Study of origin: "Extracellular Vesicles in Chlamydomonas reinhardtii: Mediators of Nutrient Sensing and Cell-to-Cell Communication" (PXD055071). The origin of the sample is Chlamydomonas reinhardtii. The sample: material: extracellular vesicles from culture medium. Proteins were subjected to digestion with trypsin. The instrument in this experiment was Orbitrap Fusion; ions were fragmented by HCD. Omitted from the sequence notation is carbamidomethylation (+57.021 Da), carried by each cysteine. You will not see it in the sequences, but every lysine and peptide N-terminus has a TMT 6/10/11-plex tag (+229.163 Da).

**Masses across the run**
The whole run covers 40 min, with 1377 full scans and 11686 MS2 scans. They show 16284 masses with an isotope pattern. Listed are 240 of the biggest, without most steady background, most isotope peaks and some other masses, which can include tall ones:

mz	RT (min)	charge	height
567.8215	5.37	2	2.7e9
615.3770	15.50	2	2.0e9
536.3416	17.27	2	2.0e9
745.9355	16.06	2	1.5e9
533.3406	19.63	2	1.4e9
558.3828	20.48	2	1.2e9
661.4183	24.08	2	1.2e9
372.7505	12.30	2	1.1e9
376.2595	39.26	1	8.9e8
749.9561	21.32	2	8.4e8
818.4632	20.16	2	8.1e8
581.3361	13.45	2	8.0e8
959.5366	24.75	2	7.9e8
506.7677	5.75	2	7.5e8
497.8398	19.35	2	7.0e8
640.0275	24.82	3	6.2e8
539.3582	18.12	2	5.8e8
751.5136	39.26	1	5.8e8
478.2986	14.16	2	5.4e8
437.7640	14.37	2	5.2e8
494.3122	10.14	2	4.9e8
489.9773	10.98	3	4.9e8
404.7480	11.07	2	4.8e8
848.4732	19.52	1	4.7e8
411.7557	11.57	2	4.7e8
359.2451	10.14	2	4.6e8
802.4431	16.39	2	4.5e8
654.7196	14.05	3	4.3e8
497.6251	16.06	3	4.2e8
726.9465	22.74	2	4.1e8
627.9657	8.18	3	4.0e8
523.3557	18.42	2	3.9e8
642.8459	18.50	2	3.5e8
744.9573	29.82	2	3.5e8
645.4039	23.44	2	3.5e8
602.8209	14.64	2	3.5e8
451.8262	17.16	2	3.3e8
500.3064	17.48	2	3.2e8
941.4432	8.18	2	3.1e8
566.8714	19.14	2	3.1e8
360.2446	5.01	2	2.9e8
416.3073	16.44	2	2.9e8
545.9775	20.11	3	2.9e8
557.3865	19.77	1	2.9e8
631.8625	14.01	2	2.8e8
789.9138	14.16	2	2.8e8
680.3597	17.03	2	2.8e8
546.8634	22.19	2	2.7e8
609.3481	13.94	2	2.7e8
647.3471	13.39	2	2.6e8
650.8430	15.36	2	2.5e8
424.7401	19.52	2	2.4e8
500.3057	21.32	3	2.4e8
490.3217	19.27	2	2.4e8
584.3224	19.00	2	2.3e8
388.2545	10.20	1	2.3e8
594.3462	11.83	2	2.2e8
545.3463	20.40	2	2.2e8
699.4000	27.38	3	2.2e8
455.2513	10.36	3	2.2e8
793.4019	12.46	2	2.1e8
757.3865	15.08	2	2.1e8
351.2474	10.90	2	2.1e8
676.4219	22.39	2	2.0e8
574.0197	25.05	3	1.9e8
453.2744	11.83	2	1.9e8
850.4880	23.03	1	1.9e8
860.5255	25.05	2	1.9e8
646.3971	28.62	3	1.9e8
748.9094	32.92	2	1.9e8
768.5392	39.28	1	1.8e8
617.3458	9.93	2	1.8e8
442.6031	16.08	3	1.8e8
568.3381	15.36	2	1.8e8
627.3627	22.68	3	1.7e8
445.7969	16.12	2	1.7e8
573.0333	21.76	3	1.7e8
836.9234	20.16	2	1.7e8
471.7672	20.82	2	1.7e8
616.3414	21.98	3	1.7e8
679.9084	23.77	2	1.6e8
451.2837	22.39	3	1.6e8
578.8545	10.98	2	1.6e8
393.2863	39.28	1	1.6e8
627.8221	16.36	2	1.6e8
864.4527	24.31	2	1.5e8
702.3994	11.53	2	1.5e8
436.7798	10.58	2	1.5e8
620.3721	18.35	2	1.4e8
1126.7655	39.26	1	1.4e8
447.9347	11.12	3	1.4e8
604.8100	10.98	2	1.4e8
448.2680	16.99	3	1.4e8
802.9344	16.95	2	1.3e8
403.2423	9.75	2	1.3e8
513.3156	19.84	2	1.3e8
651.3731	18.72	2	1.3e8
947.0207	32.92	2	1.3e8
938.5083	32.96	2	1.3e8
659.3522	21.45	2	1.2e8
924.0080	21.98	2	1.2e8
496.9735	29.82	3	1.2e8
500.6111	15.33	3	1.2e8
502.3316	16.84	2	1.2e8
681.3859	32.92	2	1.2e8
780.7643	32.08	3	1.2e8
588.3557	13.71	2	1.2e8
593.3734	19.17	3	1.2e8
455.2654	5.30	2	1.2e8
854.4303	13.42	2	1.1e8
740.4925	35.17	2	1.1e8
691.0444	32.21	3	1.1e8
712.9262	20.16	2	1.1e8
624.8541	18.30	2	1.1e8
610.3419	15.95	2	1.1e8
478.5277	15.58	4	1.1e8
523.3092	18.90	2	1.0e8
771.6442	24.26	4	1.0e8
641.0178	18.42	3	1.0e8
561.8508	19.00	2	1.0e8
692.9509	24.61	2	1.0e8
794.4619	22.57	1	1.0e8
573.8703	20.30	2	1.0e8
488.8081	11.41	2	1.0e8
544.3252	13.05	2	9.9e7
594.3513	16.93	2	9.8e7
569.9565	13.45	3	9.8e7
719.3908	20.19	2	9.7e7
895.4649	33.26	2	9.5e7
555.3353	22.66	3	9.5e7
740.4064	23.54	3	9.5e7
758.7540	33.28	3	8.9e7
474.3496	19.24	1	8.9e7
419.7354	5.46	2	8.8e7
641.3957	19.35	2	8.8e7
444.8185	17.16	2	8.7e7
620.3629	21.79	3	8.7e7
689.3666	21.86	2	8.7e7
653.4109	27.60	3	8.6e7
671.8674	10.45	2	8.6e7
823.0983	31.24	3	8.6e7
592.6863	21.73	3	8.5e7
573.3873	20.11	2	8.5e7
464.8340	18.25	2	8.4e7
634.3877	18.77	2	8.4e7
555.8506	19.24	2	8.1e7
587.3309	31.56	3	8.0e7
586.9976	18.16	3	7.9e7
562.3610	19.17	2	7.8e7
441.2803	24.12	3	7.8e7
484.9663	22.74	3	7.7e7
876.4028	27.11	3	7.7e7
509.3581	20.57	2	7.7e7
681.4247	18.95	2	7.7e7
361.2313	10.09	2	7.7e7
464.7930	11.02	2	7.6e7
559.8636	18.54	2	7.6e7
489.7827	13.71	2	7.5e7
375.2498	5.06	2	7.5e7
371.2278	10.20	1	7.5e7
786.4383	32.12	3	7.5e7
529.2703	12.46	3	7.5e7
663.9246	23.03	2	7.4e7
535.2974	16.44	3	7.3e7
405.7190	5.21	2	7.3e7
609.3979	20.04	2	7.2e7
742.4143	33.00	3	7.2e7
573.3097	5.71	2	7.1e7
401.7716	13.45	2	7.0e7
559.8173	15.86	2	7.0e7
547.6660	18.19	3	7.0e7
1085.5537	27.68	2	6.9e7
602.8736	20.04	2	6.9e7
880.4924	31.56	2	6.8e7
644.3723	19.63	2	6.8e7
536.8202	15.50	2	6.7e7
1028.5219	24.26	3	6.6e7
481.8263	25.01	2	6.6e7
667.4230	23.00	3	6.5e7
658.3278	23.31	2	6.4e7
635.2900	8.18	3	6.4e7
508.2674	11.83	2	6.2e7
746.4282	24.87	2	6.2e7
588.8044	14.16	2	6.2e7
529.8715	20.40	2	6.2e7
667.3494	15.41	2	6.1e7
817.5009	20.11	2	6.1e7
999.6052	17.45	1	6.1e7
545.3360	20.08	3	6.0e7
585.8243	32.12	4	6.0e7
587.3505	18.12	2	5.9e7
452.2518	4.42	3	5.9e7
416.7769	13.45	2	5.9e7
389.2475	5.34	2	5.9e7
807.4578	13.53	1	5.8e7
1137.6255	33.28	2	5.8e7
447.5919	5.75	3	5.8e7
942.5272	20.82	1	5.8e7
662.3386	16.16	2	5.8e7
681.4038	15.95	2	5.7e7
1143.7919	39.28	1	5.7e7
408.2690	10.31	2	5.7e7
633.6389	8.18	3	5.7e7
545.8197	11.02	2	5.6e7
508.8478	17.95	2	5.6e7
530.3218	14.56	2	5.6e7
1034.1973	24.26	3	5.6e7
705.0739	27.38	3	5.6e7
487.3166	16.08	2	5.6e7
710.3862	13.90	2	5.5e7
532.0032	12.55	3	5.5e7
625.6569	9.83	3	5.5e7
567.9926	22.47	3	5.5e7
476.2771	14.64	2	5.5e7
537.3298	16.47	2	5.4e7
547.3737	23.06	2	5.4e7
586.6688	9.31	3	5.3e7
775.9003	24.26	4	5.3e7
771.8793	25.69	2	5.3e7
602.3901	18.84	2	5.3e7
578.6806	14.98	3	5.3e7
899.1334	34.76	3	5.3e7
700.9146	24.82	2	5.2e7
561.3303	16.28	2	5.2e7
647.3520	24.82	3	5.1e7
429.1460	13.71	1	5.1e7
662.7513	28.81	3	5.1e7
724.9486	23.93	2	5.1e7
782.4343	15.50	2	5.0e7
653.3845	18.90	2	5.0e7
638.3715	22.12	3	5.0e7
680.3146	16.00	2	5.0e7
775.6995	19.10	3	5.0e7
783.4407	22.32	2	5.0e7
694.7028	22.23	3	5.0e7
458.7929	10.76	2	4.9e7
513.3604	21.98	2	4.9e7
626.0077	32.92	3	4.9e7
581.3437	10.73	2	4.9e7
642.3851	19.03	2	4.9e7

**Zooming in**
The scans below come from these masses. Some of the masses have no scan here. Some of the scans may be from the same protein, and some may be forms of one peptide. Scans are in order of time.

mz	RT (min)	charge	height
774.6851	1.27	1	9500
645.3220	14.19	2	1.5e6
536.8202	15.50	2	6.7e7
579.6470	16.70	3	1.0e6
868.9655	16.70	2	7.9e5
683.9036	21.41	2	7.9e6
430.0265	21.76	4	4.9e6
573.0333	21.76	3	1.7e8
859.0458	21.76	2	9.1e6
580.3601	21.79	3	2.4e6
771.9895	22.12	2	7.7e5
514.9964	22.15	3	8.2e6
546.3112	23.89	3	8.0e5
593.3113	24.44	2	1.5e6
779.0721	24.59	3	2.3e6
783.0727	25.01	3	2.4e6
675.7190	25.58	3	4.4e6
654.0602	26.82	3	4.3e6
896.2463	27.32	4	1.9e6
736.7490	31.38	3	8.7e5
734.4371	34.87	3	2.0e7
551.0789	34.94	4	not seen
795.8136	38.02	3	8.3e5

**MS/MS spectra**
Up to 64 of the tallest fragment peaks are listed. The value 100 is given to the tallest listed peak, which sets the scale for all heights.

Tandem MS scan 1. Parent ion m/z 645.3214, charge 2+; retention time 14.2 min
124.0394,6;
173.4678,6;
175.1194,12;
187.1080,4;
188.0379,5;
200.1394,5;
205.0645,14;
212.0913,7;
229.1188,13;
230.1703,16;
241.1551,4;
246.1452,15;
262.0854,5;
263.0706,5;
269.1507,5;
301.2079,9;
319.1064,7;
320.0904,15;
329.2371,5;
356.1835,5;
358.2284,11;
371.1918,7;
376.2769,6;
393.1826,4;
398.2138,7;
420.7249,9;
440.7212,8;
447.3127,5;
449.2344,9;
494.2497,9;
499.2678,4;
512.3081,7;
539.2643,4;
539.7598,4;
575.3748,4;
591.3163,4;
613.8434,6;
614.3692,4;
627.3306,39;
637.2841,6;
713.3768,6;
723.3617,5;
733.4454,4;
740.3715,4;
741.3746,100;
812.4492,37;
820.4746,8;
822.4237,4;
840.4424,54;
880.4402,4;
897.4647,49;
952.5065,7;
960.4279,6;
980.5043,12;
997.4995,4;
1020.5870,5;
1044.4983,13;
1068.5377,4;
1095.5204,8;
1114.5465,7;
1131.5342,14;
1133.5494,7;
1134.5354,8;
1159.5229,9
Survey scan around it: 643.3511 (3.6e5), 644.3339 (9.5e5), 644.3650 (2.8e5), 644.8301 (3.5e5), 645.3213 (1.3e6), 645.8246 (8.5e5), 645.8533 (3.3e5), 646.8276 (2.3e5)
Leading candidate: AGPGDNVGM(+15.99)NI
Estimated confidence: almost certain
Alternatives: none in contention
Protein: Elongation factor Tu, chloroplastic (CHLRE_12g498600v5, A0A2K3D3E1)
Labelled peaks: y2+ 246.1452, y3+ 393.1826, b1+ 301.2079, b2+ 358.2284, b4+ 512.3081, b5+ 627.3306, b6+ 741.3746, b7+ 840.4424, b8+ 897.4647, b9+ 1044.4983, y2-NH3+ 229.1188, b6-H2O+ 723.3617, b8-NH3+ 880.4402, b9-CH4SO+ 980.5043, a6+ 713.3768, a7+ 812.4492, internal GM(+15.99) 205.0645, internal M(+15.99)N 262.0854, internal GM(+15.99)N 319.1064, tag ion 230.1703

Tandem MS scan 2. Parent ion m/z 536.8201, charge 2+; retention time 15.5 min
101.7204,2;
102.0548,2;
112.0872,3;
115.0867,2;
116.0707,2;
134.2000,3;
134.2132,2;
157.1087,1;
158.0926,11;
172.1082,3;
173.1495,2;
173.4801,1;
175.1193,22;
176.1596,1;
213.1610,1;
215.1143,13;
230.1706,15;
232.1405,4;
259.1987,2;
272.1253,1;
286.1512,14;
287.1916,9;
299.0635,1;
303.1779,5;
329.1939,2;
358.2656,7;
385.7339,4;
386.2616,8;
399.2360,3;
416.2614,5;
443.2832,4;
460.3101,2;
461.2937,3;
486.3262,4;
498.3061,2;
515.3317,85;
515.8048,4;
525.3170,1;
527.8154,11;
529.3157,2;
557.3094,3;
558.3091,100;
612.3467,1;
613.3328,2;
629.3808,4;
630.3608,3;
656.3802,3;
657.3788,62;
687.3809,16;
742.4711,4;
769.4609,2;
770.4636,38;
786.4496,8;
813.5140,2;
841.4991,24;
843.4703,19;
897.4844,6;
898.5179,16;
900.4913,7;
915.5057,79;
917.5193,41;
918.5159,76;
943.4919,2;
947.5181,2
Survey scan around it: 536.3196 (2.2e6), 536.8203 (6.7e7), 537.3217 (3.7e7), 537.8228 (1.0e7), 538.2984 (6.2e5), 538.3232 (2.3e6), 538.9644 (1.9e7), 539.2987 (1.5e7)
Leading candidate: GVGDVLAGR
Estimated confidence: almost certain
Alternatives: none in contention
Protein: Elongation factor Tu, chloroplastic (CHLRE_12g498600v5, A0A2K3D3E1)
Labelled peaks: y1+ 175.1193, y2+ 232.1405, y3+ 303.1779, y4+ 416.2614, y5+ 515.3317, y6+ 630.3608, y7+ 687.3809, y8+ 786.4496, b1+ 287.1916, b2+ 386.2616, b3+ 443.2832, b4+ 558.3091, b5+ 657.3788, b6+ 770.4636, b7+ 841.4991, b8+ 898.5179, y1-H2O+ 157.1087, y1-NH3+ 158.0926, y2-NH3+ 215.1143, y3-NH3+ 286.1512, y4-NH3+ 399.2360, y5-NH3+ 498.3061, y6-H2O+ 612.3467, y6-NH3+ 613.3328, a1+ 259.1987, a2+ 358.2656, a5+ 629.3808, a6+ 742.4711, prec-H2O++ 527.8154, internal VL 213.1610, internal VGD 272.1253, imm R-NH3 112.0872, tag ion 230.1706

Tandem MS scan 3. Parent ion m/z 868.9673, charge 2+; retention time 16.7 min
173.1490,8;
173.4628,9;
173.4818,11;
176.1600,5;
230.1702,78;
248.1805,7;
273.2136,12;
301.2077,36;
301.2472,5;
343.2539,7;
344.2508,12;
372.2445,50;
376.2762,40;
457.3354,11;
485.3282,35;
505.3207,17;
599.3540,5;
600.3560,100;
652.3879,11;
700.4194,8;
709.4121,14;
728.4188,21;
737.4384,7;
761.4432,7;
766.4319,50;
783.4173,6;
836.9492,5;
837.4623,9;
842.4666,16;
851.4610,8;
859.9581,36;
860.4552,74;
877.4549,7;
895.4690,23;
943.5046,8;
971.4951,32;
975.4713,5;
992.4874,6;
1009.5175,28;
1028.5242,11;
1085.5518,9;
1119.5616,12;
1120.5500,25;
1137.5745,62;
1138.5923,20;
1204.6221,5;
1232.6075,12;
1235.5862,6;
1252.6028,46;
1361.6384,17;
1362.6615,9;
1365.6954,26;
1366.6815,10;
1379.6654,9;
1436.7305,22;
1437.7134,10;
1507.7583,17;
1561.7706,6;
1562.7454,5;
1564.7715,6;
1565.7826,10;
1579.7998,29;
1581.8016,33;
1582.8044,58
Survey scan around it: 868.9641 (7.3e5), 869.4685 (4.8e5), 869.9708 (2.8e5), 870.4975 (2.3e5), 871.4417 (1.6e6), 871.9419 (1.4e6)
Leading candidate: AAIDQNEGGFEK
Estimated confidence: almost certain
Alternatives: none in contention
Protein: 1,4-alpha-glucan branching enzyme (CHLRE_10g444700v5, A0A2K3DAR1)
Labelled peaks: y1+ 376.2762, y2+ 505.3207, y3+ 652.3879, y4+ 709.4121, y5+ 766.4319, y6+ 895.4690, y7+ 1009.5175, y8+ 1137.5745, y9+ 1252.6028, y10+ 1365.6954, y11+ 1436.7305, b1+ 301.2077, b2+ 372.2445, b3+ 485.3282, b4+ 600.3560, b5+ 728.4188, b6+ 842.4666, b7+ 971.4951, b8+ 1028.5242, b9+ 1085.5518, b10+ 1232.6075, b11+ 1361.6384, y6-H2O+ 877.4549, y7-NH3+ 992.4874, y8-H2O+ 1119.5616, y8-NH3+ 1120.5500, y9-NH3+ 1235.5862, a1+ 273.2136, a2+ 344.2508, a3+ 457.3354, a5+ 700.4194, a7+ 943.5046, a10+ 1204.6221, prec-H2O++ 859.9581, prec-NH3++ 860.4552, tag ion 230.1702

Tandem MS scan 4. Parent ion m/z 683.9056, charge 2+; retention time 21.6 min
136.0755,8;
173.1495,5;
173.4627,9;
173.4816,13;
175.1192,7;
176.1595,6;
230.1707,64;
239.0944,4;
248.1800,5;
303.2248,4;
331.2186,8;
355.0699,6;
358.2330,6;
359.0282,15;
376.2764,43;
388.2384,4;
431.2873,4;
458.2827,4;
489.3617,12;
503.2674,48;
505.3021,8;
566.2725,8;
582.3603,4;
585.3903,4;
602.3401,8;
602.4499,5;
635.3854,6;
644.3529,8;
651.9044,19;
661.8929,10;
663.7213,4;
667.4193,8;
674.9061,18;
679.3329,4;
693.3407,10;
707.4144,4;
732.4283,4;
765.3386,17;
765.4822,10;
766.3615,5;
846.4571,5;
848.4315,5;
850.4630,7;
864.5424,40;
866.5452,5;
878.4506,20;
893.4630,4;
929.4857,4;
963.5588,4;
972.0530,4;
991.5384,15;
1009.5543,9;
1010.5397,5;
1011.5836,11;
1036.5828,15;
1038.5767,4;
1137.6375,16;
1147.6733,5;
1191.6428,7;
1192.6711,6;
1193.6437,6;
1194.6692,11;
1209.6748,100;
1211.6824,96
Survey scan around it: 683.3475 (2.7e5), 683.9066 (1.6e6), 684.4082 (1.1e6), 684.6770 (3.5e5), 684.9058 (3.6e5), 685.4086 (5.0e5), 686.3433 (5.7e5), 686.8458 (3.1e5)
Leading candidate: TGDVM(+31.99)ILK
Estimated confidence: highly likely
Alternatives: none in contention
Protein: Elongation factor Tu, chloroplastic (CHLRE_12g498600v5, A0A2K3D3E1)
Labelled peaks: y1+ 376.2764, y2+ 489.3617, y3+ 602.4499, y4+ 765.4822, y5+ 864.5424, y7+ 1036.5828, b1+ 331.2186, b2+ 388.2384, b3+ 503.2674, b4+ 602.3401, b6+ 878.4506, b7+ 991.5384, a1+ 303.2248, prec-H2O++ 674.9061, tag ion 230.1707

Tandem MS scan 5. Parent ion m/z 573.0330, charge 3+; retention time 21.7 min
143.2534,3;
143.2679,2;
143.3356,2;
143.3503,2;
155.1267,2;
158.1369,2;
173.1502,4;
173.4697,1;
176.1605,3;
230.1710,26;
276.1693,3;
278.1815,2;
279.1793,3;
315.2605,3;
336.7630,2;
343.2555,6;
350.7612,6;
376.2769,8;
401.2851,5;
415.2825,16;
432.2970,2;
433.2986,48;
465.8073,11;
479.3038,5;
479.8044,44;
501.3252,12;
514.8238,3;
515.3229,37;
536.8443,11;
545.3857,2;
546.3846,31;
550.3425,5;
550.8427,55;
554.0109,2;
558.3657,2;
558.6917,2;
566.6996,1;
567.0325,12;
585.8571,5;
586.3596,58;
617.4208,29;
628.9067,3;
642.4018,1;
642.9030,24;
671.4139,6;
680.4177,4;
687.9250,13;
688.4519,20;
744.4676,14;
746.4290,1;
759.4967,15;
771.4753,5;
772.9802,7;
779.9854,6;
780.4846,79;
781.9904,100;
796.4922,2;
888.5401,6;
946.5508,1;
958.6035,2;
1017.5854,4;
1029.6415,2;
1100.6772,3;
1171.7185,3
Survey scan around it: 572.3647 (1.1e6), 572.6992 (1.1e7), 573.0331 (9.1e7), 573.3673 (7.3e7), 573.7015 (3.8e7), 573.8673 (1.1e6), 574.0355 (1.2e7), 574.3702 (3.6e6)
Leading candidate: LKEEAAALGK
Estimated confidence: almost certain
Alternatives: none in contention
Protein: Elongation factor Tu, chloroplastic (CHLRE_12g498600v5, A0A2K3D3E1)
Labelled peaks: y1+ 376.2769, y2+ 433.2986, y3+ 546.3846, y4+ 617.4208, y5+ 688.4519, y6+ 759.4967, y7+ 888.5401, y8+ 1017.5854, y9++ 687.9250, b1+ 343.2555, b2++ 350.7612, b3++ 415.2825, b4+ 958.6035, b4++ 479.8044, b5+ 1029.6415, b5++ 515.3229, b6+ 1100.6772, b6++ 550.8427, b7+ 1171.7185, b7++ 586.3596, b8++ 642.9030, b9++ 671.4139, a1+ 315.2605, prec-H2O+++ 567.0325, tag ion 230.1710

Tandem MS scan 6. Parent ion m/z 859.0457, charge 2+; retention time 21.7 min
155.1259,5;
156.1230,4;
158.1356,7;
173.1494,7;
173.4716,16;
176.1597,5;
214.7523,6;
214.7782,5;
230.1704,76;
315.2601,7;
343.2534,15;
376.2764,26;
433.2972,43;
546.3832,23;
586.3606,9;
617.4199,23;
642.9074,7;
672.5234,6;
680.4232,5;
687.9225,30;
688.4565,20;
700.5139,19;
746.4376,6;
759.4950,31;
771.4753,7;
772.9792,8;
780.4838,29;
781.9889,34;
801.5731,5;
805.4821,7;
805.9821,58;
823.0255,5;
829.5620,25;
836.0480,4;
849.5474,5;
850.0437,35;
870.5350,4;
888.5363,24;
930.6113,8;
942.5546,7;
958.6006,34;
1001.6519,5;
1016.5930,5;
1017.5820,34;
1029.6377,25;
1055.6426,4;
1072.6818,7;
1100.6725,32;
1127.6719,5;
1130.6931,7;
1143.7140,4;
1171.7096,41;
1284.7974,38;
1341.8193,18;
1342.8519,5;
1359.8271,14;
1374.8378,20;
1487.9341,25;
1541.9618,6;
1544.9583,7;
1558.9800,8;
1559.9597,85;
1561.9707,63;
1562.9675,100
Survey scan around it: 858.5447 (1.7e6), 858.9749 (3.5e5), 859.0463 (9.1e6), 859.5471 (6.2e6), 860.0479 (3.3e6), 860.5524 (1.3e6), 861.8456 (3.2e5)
Same neutral mass as scan 5, at another charge and at about the same time. The peaks in common include scan 5's y2+, y3+, y4+, y5+, y6+, y7+, y8+ and y9++.
Leading candidate: LKEEAAALGK
Estimated confidence: almost certain
Alternatives: none in contention
Protein: Elongation factor Tu, chloroplastic (CHLRE_12g498600v5, A0A2K3D3E1)
Labelled peaks: y1+ 376.2764, y2+ 433.2972, y3+ 546.3832, y4+ 617.4199, y5+ 688.4565, y6+ 759.4950, y7+ 888.5363, y8+ 1017.5820, y9+ 1374.8378, y9++ 687.9225, b1+ 343.2534, b2+ 700.5139, b3+ 829.5620, b4+ 958.6006, b5+ 1029.6377, b6+ 1100.6725, b7+ 1171.7096, b7++ 586.3606, b8+ 1284.7974, b8++ 642.9074, b9+ 1341.8193, y7-H2O+ 870.5350, a1+ 315.2601, a2+ 672.5234, a4+ 930.6113, a6+ 1072.6818, a7+ 1143.7140, prec-H2O++ 850.0437, tag ion 230.1704

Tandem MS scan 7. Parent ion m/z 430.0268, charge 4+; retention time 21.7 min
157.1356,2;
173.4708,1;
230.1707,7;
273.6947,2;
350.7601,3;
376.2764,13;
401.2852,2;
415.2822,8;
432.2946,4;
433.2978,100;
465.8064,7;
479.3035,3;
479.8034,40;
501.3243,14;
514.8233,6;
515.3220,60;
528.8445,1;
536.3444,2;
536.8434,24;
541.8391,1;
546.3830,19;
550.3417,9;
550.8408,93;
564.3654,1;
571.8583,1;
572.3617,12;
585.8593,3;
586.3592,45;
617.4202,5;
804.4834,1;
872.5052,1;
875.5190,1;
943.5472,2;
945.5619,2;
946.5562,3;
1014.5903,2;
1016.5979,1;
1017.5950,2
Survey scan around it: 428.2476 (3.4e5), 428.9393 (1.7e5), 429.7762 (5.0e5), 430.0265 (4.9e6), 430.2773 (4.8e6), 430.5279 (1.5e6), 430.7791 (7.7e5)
The same neutral mass as scan 5, at another charge and at about the same time. The peaks in common include that scan's b4++, b5++, b6++, b7++, y1+, y2+, y3+ and y4+.
Leading candidate: LKEEAAALGK
Estimated confidence: almost certain
Alternatives: none in contention
Protein: Elongation factor Tu, chloroplastic (CHLRE_12g498600v5, A0A2K3D3E1)
Labelled peaks: y1+ 376.2764, y2+ 433.2978, y3+ 546.3830, y3++ 273.6947, y4+ 617.4202, b2++ 350.7601, b3++ 415.2822, b4++ 479.8034, b5++ 515.3220, b6++ 550.8408, b7++ 586.3592, b6-H2O++ 541.8391, tag ion 230.1707

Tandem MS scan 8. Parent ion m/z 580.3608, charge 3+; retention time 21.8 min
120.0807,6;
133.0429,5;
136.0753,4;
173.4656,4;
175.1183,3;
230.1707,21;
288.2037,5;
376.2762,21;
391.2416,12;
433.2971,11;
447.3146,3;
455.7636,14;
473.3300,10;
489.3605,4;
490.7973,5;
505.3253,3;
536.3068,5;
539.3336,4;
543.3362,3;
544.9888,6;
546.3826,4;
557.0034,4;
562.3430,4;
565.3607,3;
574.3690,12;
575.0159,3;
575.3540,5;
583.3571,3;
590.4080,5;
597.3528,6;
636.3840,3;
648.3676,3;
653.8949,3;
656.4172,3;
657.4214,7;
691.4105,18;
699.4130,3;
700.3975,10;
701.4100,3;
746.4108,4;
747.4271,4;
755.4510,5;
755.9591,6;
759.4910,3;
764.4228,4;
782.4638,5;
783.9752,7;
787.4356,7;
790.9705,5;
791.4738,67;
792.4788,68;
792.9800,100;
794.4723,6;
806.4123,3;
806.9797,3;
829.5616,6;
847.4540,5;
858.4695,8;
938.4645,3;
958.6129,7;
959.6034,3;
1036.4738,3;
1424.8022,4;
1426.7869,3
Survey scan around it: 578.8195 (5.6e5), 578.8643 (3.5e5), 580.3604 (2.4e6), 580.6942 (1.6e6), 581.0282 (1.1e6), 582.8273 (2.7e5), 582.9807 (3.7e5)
Leading candidate: LKEEAAALGK with a sodium ion in place of a proton (+21.982 Da); the site is not settled
Estimated confidence: about even
Alternatives: none in contention
Protein: Elongation factor Tu, chloroplastic (CHLRE_12g498600v5, A0A2K3D3E1), if the peptide is right
Labelled peaks: y1+ 376.2762, y2+ 433.2971, y3+ 546.3826, y6+ 759.4910, y7++ 455.7636, b3+ 829.5616, b4++ 490.7973, b7++ 597.3528, b8++ 653.8949, tag ion 230.1707

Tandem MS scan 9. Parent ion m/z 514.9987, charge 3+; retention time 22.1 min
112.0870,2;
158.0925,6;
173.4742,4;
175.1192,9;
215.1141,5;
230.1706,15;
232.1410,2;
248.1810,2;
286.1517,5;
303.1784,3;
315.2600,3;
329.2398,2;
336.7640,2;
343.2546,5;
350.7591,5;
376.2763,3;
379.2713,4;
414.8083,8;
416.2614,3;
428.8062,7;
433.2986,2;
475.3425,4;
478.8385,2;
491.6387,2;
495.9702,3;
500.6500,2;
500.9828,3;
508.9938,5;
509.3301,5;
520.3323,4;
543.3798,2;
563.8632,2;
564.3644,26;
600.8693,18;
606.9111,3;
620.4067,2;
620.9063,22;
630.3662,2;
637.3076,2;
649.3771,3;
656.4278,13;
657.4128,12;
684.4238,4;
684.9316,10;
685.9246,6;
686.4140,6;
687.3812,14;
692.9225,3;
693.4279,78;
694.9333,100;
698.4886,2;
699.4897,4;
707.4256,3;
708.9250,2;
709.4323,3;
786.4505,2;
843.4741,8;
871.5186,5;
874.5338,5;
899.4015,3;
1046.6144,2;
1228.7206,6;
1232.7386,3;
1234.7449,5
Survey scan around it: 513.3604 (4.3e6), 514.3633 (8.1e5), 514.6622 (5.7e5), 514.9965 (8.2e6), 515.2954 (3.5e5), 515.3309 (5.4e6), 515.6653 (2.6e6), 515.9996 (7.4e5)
Relative to scan 2, the neutral mass is about 470.35 Da heavier. Shared peaks include that scan's y1+, y2+, y3+, y4+, y7+ and y8+.
Leading candidate: IKGVGDVLAGR
Estimated confidence: almost certain
Alternatives: none in contention
Protein: Elongation factor Tu, chloroplastic (CHLRE_12g498600v5, A0A2K3D3E1)
Labelled peaks: y1+ 175.1192, y2+ 232.1410, y3+ 303.1784, y4+ 416.2614, y7+ 687.3812, y8+ 786.4505, y9+ 843.4741, y10++ 600.8693, b1+ 343.2546, b2++ 350.7591, b3++ 379.2713, b4++ 428.8062, b7++ 564.3644, b8++ 620.9063, b9++ 656.4278, b10++ 684.9316, y1-NH3+ 158.0925, y2-NH3+ 215.1141, y3-NH3+ 286.1517, a1+ 315.2600, prec-H2O+++ 508.9938, imm R-NH3 112.0870, tag ion 230.1706, prec-H2O+++ 13C 509.3301

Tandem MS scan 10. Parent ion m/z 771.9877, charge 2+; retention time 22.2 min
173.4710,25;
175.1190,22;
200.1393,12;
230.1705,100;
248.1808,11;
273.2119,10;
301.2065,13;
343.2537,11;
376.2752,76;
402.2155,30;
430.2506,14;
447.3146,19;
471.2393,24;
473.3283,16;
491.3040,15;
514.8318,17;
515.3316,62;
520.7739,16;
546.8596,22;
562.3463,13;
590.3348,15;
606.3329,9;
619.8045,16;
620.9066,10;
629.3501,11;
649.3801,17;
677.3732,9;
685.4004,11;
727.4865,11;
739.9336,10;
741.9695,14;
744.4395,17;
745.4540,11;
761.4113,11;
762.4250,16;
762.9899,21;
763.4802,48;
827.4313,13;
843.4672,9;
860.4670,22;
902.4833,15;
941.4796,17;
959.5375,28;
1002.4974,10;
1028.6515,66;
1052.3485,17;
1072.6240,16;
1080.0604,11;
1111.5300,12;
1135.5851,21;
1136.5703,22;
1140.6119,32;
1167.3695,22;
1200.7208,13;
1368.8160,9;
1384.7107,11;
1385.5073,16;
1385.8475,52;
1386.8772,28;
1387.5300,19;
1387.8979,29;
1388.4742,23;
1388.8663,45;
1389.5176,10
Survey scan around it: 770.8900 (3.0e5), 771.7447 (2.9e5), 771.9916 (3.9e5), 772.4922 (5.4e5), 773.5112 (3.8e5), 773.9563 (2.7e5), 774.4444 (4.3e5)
Same neutral mass as scan 9, in a different charge state and at about the same time. The peaks in common include scan 9's b1+, b8++, y1+ and y9+.
Leading candidate: IKGVGDVLAGR
Estimated confidence: highly likely
Alternatives: none in contention
Protein: Elongation factor Tu, chloroplastic (CHLRE_12g498600v5, A0A2K3D3E1)
Labelled peaks: y1+ 175.1190, y5+ 515.3316, y9+ 843.4672, y10+ 1200.7208, b1+ 343.2537, b6+ 1028.6515, b6++ 514.8318, b8++ 620.9066, prec-H2O++ 762.9899, prec-NH3++ 763.4802, tag ion 230.1705

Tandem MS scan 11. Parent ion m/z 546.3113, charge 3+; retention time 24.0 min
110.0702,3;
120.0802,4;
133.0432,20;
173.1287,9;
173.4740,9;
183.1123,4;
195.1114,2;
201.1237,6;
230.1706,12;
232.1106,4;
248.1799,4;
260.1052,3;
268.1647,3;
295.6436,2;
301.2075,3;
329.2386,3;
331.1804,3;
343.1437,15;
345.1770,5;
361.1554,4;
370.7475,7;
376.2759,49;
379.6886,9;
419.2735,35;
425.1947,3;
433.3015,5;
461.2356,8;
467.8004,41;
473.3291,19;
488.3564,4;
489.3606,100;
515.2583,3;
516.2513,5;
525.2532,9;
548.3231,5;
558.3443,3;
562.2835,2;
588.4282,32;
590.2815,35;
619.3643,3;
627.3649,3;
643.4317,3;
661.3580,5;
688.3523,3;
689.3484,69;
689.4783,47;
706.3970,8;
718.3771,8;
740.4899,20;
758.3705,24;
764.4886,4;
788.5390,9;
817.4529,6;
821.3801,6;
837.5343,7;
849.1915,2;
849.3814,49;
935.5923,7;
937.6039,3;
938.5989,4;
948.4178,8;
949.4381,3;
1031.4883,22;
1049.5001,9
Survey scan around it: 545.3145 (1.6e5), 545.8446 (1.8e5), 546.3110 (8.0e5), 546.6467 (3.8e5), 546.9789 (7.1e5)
Leading candidate: ACEVCVTVLK
Estimated confidence: almost certain
Alternatives: none in contention
Protein: Uncharacterized protein (CHLRE_10g448977v5, A0A2K3DB23)
Labelled peaks: y1+ 376.2759, y2+ 489.3606, y3+ 588.4282, y4+ 689.4783, y5+ 788.5390, b1+ 301.2075, b2+ 461.2356, b3+ 590.2815, b4+ 689.3484, b5+ 849.3814, b7+ 1049.5001, b7-H2O+ 1031.4883, a3+ 562.2835, a4+ 661.3580, a5+ 821.3801, internal VT-CO 173.1287, internal VT-H2O 183.1123, internal VT 201.1237, internal VC-CO 232.1106, internal VC 260.1052, internal CVT-H2O 343.1437, internal CVT 361.1554, imm C(cam) 133.0432, tag ion 230.1706

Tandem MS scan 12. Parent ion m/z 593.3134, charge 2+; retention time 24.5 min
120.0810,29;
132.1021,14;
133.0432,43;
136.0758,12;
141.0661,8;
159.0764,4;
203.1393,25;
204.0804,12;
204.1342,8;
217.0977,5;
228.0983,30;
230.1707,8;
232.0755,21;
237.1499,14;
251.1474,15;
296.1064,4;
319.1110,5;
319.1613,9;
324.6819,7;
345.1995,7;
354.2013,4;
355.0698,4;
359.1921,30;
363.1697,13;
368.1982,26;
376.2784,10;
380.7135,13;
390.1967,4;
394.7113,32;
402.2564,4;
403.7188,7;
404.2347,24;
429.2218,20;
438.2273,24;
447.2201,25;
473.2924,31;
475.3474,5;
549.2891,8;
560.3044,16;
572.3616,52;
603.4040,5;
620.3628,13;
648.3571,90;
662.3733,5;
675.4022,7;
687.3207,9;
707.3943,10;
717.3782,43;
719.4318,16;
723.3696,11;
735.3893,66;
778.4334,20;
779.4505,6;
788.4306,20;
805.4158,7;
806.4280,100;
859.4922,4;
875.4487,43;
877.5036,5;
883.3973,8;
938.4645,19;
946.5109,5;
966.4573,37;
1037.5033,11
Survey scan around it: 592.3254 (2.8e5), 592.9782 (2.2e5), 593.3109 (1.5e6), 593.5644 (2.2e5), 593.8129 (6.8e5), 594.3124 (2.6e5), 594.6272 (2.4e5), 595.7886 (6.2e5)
Leading candidate: unidentified

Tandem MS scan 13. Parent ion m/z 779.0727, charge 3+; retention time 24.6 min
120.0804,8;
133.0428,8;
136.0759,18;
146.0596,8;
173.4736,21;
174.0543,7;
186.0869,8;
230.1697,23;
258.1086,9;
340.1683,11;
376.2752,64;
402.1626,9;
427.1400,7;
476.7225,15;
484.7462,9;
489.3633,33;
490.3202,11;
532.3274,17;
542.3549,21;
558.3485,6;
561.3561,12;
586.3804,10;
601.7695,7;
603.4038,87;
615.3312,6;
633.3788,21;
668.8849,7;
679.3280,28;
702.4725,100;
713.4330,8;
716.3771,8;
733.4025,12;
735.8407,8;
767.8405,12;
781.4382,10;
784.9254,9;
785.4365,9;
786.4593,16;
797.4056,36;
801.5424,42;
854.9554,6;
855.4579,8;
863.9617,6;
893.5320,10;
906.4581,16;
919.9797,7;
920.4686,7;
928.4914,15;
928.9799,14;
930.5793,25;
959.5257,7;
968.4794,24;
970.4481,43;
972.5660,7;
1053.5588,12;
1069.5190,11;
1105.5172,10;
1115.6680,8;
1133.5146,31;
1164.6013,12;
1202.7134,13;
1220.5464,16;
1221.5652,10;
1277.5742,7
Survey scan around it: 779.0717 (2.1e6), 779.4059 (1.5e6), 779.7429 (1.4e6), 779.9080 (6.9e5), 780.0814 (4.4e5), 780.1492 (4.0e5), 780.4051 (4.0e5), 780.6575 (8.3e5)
Leading candidate: STNM(+15.99)TW(+3.99)YSGQEVVNLK
Estimated confidence: highly likely
Alternatives: none in contention
Protein: Elongation factor Tu, chloroplastic (CHLRE_12g498600v5, A0A2K3D3E1)
Labelled peaks: y1+ 376.2752, y2+ 489.3633, y3+ 603.4038, y4+ 702.4725, y5+ 801.5424, y6+ 930.5793, y8+ 1115.6680, y9+ 1202.7134, b4+ 679.3280, b6+ 970.4481, b7+ 1133.5146, b8+ 1220.5464, b9+ 1277.5742, y3-NH3+ 586.3804, b4-CH4SO+ 615.3312, b5-CH4SO+ 716.3771, b6-CH4SO+ 906.4581, b7-CH4SO+ 1069.5190, a7+ 1105.5172, internal GQ 186.0869, internal QE 258.1086, internal SGQE 402.1626, imm Y 136.0759, tag ion 230.1697

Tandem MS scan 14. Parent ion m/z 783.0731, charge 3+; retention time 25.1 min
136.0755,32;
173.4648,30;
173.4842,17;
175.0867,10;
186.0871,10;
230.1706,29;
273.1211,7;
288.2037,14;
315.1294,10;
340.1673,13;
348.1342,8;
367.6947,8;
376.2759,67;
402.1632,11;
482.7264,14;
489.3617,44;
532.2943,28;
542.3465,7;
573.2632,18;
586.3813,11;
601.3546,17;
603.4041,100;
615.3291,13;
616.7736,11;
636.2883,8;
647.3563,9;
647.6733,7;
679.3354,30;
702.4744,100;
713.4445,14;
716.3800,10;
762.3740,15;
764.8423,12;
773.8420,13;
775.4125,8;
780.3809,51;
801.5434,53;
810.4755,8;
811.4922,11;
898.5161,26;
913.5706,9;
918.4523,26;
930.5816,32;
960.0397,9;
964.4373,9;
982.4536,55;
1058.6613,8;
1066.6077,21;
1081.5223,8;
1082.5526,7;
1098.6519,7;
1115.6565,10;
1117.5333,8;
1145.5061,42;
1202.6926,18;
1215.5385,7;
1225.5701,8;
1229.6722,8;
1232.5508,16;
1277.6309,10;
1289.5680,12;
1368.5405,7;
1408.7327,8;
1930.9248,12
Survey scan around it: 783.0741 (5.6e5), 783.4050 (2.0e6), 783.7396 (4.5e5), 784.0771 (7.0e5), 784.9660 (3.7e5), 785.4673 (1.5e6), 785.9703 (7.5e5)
Relative to scan 13, the neutral mass is about 12.00 Da heavier. Shared peaks include that scan's y1+, y2+, y3+, y4+, y5+, y6+, y8+ and y9+. Moved by the same mass: that scan's b6+ to 982.4536, b7+ to 1145.5061, b8+ to 1232.5508, b9+ to 1289.5680.
Leading candidate: STNM(+15.99)TW(+15.99)YSGQEVVNLK
Estimated confidence: highly likely
Alternatives: none in contention
Protein: Elongation factor Tu, chloroplastic (CHLRE_12g498600v5, A0A2K3D3E1)
Labelled peaks: y1+ 376.2759, y2+ 489.3617, y3+ 603.4041, y4+ 702.4744, y5+ 801.5434, y6+ 930.5816, y8+ 1115.6565, y9+ 1202.6926, b3+ 532.2943, b4+ 679.3354, b5+ 780.3809, b6+ 982.4536, b7+ 1145.5061, b8+ 1232.5508, b9+ 1289.5680, y3-NH3+ 586.3813, y6-NH3+ 913.5706, y8-NH3+ 1098.6519, y11-H2O++ 775.4125, b4-CH4SO+ 615.3291, b5-CH4SO+ 716.3800, b5-H2O+ 762.3740, b6-CH4SO+ 918.4523, b6-H2O+ 964.4373, b7-CH4SO+ 1081.5223, b8-NH3+ 1215.5385, b9-CH4SO+ 1225.5701, internal GQ 186.0871, internal SGQ 273.1211, internal GQE 315.1294, internal SGQE 402.1632, imm Y 136.0755, tag ion 230.1706

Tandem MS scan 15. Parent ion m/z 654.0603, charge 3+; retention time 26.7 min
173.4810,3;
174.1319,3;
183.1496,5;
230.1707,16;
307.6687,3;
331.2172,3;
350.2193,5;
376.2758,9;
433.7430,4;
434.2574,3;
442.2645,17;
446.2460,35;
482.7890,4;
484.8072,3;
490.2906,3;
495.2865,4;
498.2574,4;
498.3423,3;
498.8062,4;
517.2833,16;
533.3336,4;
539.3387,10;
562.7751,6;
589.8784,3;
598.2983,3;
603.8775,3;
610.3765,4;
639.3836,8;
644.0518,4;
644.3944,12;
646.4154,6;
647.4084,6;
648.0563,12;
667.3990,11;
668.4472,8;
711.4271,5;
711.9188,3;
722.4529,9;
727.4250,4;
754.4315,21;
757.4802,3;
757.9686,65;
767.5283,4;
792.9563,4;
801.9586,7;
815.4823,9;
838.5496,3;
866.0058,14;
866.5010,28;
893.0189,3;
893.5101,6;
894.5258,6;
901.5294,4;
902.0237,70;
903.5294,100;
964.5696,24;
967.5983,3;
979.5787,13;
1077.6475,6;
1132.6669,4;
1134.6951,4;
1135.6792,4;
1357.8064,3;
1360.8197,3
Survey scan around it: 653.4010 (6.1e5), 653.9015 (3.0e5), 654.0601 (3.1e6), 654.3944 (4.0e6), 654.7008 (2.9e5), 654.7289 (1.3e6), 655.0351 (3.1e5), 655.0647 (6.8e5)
Leading candidate: TDAPLRLPISGAYK
Estimated confidence: almost certain
Alternatives: none in contention
Protein: Elongation factor Tu, chloroplastic (CHLRE_12g498600v5, A0A2K3D3E1)
Labelled peaks: y1+ 376.2758, y2+ 539.3387, y3+ 610.3765, y4+ 667.3990, y5+ 754.4315, y6++ 434.2574, y7+ 964.5696, y7++ 482.7890, y8+ 1077.6475, y11++ 722.4529, y12++ 757.9686, y13++ 815.4823, b1+ 331.2172, b2+ 446.2460, b3+ 517.2833, b5+ 727.4250, b6++ 442.2645, b7++ 498.8062, b9++ 603.8775, b12++ 711.4271, b13++ 792.9563, b6-NH3+ 866.5010, b7-NH3+ 979.5787, b7-NH3++ 490.2906, prec-H2O+++ 648.0563, tag ion 230.1707

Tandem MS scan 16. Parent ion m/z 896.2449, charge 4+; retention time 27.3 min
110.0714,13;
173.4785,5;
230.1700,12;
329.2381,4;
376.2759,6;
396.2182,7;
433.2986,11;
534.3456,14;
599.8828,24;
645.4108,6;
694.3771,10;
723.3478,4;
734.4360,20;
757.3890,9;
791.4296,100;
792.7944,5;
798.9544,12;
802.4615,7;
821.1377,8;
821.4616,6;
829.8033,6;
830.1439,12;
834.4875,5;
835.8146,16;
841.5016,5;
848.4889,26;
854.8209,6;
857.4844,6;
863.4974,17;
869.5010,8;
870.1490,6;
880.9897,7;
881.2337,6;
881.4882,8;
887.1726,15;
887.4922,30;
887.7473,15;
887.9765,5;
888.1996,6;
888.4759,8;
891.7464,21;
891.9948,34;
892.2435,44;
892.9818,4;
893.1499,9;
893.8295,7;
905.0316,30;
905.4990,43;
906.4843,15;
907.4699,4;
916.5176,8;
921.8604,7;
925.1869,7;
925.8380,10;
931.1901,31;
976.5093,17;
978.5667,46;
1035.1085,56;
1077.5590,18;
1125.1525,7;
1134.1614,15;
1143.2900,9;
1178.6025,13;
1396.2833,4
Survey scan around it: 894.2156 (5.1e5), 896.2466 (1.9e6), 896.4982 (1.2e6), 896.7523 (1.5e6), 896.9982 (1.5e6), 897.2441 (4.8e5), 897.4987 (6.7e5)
Leading candidate: VEQGVVKPGDEVIFLPTHTTANPCTGK
Estimated confidence: almost certain
Alternatives: none in contention
Protein: Elongation factor Tu, chloroplastic (CHLRE_12g498600v5, A0A2K3D3E1)
Labelled peaks: y1+ 376.2759, y2+ 433.2986, y3+ 534.3456, y4+ 694.3771, y5+ 791.4296, y5++ 396.2182, y7+ 976.5093, y8+ 1077.5590, y9+ 1178.6025, y12++ 757.3890, b1+ 329.2381, b6+ 841.5016, b7++ 599.8828, b10++ 734.4360, b11++ 798.9544, b12++ 848.4889, b13++ 905.0316, b14++ 978.5667, b15++ 1035.1085, b17++ 1134.1614, b19+++ 835.8146, b20+++ 869.5010, b22++ 1396.2833, b22+++ 931.1901, b17-H2O++ 1125.1525, prec-H2O++++ 891.7464, prec-NH3++++ 891.9948, imm H 110.0714, tag ion 230.1700, prec-NH3++++ 13C 892.2435

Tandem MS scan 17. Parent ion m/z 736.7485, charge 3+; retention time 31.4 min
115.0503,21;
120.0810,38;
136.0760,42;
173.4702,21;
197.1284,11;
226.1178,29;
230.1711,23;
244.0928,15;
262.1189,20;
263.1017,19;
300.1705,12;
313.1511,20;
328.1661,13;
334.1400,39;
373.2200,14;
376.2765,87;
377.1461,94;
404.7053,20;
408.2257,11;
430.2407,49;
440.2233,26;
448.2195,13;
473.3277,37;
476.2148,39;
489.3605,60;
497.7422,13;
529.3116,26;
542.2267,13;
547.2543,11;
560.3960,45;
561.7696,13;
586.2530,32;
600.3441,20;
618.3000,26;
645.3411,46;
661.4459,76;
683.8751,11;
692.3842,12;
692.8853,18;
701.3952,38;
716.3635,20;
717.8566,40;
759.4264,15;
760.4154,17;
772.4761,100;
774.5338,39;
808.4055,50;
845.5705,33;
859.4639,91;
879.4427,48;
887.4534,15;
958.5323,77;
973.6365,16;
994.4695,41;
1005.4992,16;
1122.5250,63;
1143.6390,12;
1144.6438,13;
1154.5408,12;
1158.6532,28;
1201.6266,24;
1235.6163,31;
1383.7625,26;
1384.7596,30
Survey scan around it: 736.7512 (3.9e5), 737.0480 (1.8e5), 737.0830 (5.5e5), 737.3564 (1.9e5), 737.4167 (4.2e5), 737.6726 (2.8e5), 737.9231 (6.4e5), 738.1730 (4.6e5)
Leading candidate: AEGGTYADQLQALTAIK
Estimated confidence: almost certain
Alternatives: none in contention
Protein: SH3 domain-containing protein (CHLRE_08g384864v5, A0A2K3DIC3)
Labelled peaks: y1+ 376.2765, y2+ 489.3605, y3+ 560.3960, y4+ 661.4459, y5+ 774.5338, y6+ 845.5705, b5+ 645.3411, b6+ 808.4055, b7+ 879.4427, b8+ 994.4695, b9+ 1122.5250, b10+ 1235.6163, internal EGG 244.0928, imm Y 136.0760, tag ion 230.1711

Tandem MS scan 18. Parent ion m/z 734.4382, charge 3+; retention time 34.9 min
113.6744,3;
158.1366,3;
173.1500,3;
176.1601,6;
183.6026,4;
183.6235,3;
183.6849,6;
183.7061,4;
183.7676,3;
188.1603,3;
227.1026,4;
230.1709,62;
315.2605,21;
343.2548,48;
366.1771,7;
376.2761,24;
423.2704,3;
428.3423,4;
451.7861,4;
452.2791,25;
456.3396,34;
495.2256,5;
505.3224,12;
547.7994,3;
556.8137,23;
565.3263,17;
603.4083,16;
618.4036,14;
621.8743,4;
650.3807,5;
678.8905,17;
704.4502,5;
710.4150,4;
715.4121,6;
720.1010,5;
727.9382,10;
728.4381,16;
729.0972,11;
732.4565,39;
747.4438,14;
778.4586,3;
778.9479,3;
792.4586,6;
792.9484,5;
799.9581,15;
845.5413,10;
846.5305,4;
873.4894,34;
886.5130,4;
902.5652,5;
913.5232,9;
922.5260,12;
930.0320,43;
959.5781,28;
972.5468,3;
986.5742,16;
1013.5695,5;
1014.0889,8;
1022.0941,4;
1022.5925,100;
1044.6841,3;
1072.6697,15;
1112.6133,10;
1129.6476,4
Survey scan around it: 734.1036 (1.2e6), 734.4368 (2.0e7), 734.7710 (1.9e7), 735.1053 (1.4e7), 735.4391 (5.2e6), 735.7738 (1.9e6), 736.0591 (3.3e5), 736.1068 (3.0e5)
Leading candidate: LLFELGGIPERELEK
Estimated confidence: almost certain
Alternatives: none in contention
Protein: Elongation factor Tu, chloroplastic (CHLRE_12g498600v5, A0A2K3D3E1)
Labelled peaks: y1+ 376.2761, y2+ 505.3224, y3+ 618.4036, y4+ 747.4438, y5++ 452.2791, y7+ 1129.6476, y7++ 565.3263, y8++ 621.8743, y9++ 650.3807, y10++ 678.8905, y12++ 799.9581, y13++ 873.4894, y14++ 930.0320, b1+ 343.2548, b2+ 456.3396, b3+ 603.4083, b4+ 732.4565, b5+ 845.5413, b6+ 902.5652, b7+ 959.5781, b8+ 1072.6697, b11++ 727.9382, b12++ 792.4586, b14++ 913.5232, y5-NH3+ 886.5130, y7-NH3+ 1112.6133, y7-NH3++ 556.8137, a1+ 315.2605, a2+ 428.3423, prec-H2O+++ 728.4381, internal PE 227.1026, tag ion 230.1709

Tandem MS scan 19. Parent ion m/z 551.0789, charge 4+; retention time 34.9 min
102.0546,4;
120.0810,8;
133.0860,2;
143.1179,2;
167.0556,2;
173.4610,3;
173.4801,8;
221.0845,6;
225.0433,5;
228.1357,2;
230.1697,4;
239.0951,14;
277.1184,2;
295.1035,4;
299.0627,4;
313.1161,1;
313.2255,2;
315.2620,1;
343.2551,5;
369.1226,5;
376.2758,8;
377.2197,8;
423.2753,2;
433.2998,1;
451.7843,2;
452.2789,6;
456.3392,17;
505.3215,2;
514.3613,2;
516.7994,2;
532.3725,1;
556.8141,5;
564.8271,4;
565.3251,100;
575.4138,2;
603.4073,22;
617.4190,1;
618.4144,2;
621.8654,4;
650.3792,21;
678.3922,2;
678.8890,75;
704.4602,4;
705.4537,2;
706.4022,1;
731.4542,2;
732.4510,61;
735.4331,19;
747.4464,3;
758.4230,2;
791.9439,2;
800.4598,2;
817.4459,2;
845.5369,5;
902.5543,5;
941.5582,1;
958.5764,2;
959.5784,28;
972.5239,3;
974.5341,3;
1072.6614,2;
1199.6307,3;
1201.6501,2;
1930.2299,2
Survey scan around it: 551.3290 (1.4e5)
Same neutral mass as scan 18, at another charge and at about the same time. Recurring here: that scan's y1+, y2+, y4+, y5++, y7++, y8++, y9++ and y10++.
Leading candidate: LLFELGGIPERELEK
Estimated confidence: almost certain
Alternatives: none in contention
Protein: Elongation factor Tu, chloroplastic (CHLRE_12g498600v5, A0A2K3D3E1)
Labelled peaks: y1+ 376.2758, y2+ 505.3215, y4+ 747.4464, y5++ 452.2789, y6++ 516.7994, y7++ 565.3251, y7+++ 377.2197, y8++ 621.8654, y9++ 650.3792, y10++ 678.8890, y11++ 735.4331, b1+ 343.2551, b2+ 456.3392, b3+ 603.4073, b4+ 732.4510, b5+ 845.5369, b6+ 902.5543, b7+ 959.5784, b8+ 1072.6614, y7-NH3++ 556.8141, a1+ 315.2620, a3+ 575.4138, a4+ 704.4602, internal LGG 228.1357, internal FE 277.1184, imm E 102.0546, imm F 120.0810, tag ion 230.1697

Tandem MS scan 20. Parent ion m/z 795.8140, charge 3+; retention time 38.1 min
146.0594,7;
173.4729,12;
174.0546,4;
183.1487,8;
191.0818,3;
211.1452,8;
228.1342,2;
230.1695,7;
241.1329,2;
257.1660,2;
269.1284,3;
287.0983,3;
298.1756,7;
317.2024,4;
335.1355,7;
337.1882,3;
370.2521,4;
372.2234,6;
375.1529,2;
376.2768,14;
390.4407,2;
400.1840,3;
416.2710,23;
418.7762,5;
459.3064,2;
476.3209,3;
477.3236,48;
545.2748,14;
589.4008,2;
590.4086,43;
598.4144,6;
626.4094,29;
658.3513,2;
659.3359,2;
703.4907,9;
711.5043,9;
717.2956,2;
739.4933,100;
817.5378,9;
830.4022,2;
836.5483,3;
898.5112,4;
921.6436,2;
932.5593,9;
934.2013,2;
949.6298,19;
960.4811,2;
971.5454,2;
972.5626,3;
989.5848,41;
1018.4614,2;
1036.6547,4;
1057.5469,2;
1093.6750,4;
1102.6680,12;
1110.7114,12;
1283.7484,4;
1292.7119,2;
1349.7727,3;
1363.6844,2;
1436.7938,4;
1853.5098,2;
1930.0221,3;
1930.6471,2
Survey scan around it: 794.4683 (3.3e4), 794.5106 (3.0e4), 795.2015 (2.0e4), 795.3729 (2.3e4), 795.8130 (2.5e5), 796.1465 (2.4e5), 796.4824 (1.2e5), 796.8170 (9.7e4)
Leading candidate: SVPILPISGW(+3.99)LGDNLITK
Estimated confidence: highly likely
Alternatives: none in contention
Protein: Elongation factor Tu, chloroplastic (CHLRE_12g498600v5, A0A2K3D3E1)
Labelled peaks: y1+ 376.2768, y2+ 477.3236, y3+ 590.4086, y4+ 703.4907, y5+ 817.5378, y6+ 932.5593, y7+ 989.5848, y8+ 1102.6680, y10+ 1349.7727, y11+ 1436.7938, b1+ 317.2024, b2+ 416.2710, b4+ 626.4094, b5+ 739.4933, b6+ 836.5483, b7+ 949.6298, b8+ 1036.6547, b9+ 1093.6750, b10+ 1283.7484, y7-NH3+ 972.5626, a4+ 598.4144, internal PI-CO 183.1487, internal PI 211.1452, internal NL 228.1342, internal GDN 287.0983, internal PIS 298.1756, internal SGW(+3.99) 335.1355, internal LGDN 400.1840, internal PISGW(+3.99) 545.2748, tag ion 230.1695

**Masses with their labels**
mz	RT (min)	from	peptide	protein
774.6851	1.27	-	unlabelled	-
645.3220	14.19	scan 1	AGPGDNVGM(+15.99)NI	Elongation factor Tu, chloroplastic (A0A2K3D3E1)
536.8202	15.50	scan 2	GVGDVLAGR	Elongation factor Tu, chloroplastic (A0A2K3D3E1)
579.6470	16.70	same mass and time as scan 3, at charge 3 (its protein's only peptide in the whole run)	AAIDQNEGGFEK	1,4-alpha-glucan branching enzyme (A0A2K3DAR1) (rests on one peptide)
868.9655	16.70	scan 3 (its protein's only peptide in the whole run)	AAIDQNEGGFEK	1,4-alpha-glucan branching enzyme (A0A2K3DAR1) (rests on one peptide)
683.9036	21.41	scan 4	TGDVM(+31.99)ILK	Elongation factor Tu, chloroplastic (A0A2K3D3E1)
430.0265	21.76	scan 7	LKEEAAALGK	Elongation factor Tu, chloroplastic (A0A2K3D3E1)
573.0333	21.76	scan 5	LKEEAAALGK	Elongation factor Tu, chloroplastic (A0A2K3D3E1)
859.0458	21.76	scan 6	LKEEAAALGK	Elongation factor Tu, chloroplastic (A0A2K3D3E1)
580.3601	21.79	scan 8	LKEEAAALGK + a sodium ion in place of a proton (+21.982 Da) (site open) (only a guess)	Elongation factor Tu, chloroplastic (A0A2K3D3E1), if the peptide is right
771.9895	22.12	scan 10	IKGVGDVLAGR	Elongation factor Tu, chloroplastic (A0A2K3D3E1)
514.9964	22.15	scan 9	IKGVGDVLAGR	Elongation factor Tu, chloroplastic (A0A2K3D3E1)
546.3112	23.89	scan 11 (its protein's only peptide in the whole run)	ACEVCVTVLK	Uncharacterized protein (A0A2K3DB23) (rests on one peptide)
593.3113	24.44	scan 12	unlabelled	-
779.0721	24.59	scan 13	STNM(+15.99)TW(+3.99)YSGQEVVNLK	Elongation factor Tu, chloroplastic (A0A2K3D3E1)
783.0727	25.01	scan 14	STNM(+15.99)TW(+15.99)YSGQEVVNLK	Elongation factor Tu, chloroplastic (A0A2K3D3E1)
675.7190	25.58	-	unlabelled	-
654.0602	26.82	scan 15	TDAPLRLPISGAYK	Elongation factor Tu, chloroplastic (A0A2K3D3E1)
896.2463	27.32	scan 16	VEQGVVKPGDEVIFLPTHTTANPCTGK	Elongation factor Tu, chloroplastic (A0A2K3D3E1)
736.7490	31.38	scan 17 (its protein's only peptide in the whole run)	AEGGTYADQLQALTAIK	SH3 domain-containing protein (A0A2K3DIC3) (rests on one peptide)
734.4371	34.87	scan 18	LLFELGGIPERELEK	Elongation factor Tu, chloroplastic (A0A2K3D3E1)
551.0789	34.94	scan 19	LLFELGGIPERELEK	Elongation factor Tu, chloroplastic (A0A2K3D3E1)
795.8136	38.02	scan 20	SVPILPISGW(+3.99)LGDNLITK	Elongation factor Tu, chloroplastic (A0A2K3D3E1)

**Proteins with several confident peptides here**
- Scans 1, 2, 4, 5, 6, 7, 9, 10, 13, 14, 15, 16, 18, 19 and 20: 10 peptides of Elongation factor Tu, chloroplastic (CHLRE_12g498600v5, A0A2K3D3E1). These scans cover residues 66-90, 237-270, 294-345, 359-369 and 380-387 of its 502 residues. Scan 8 may belong here too.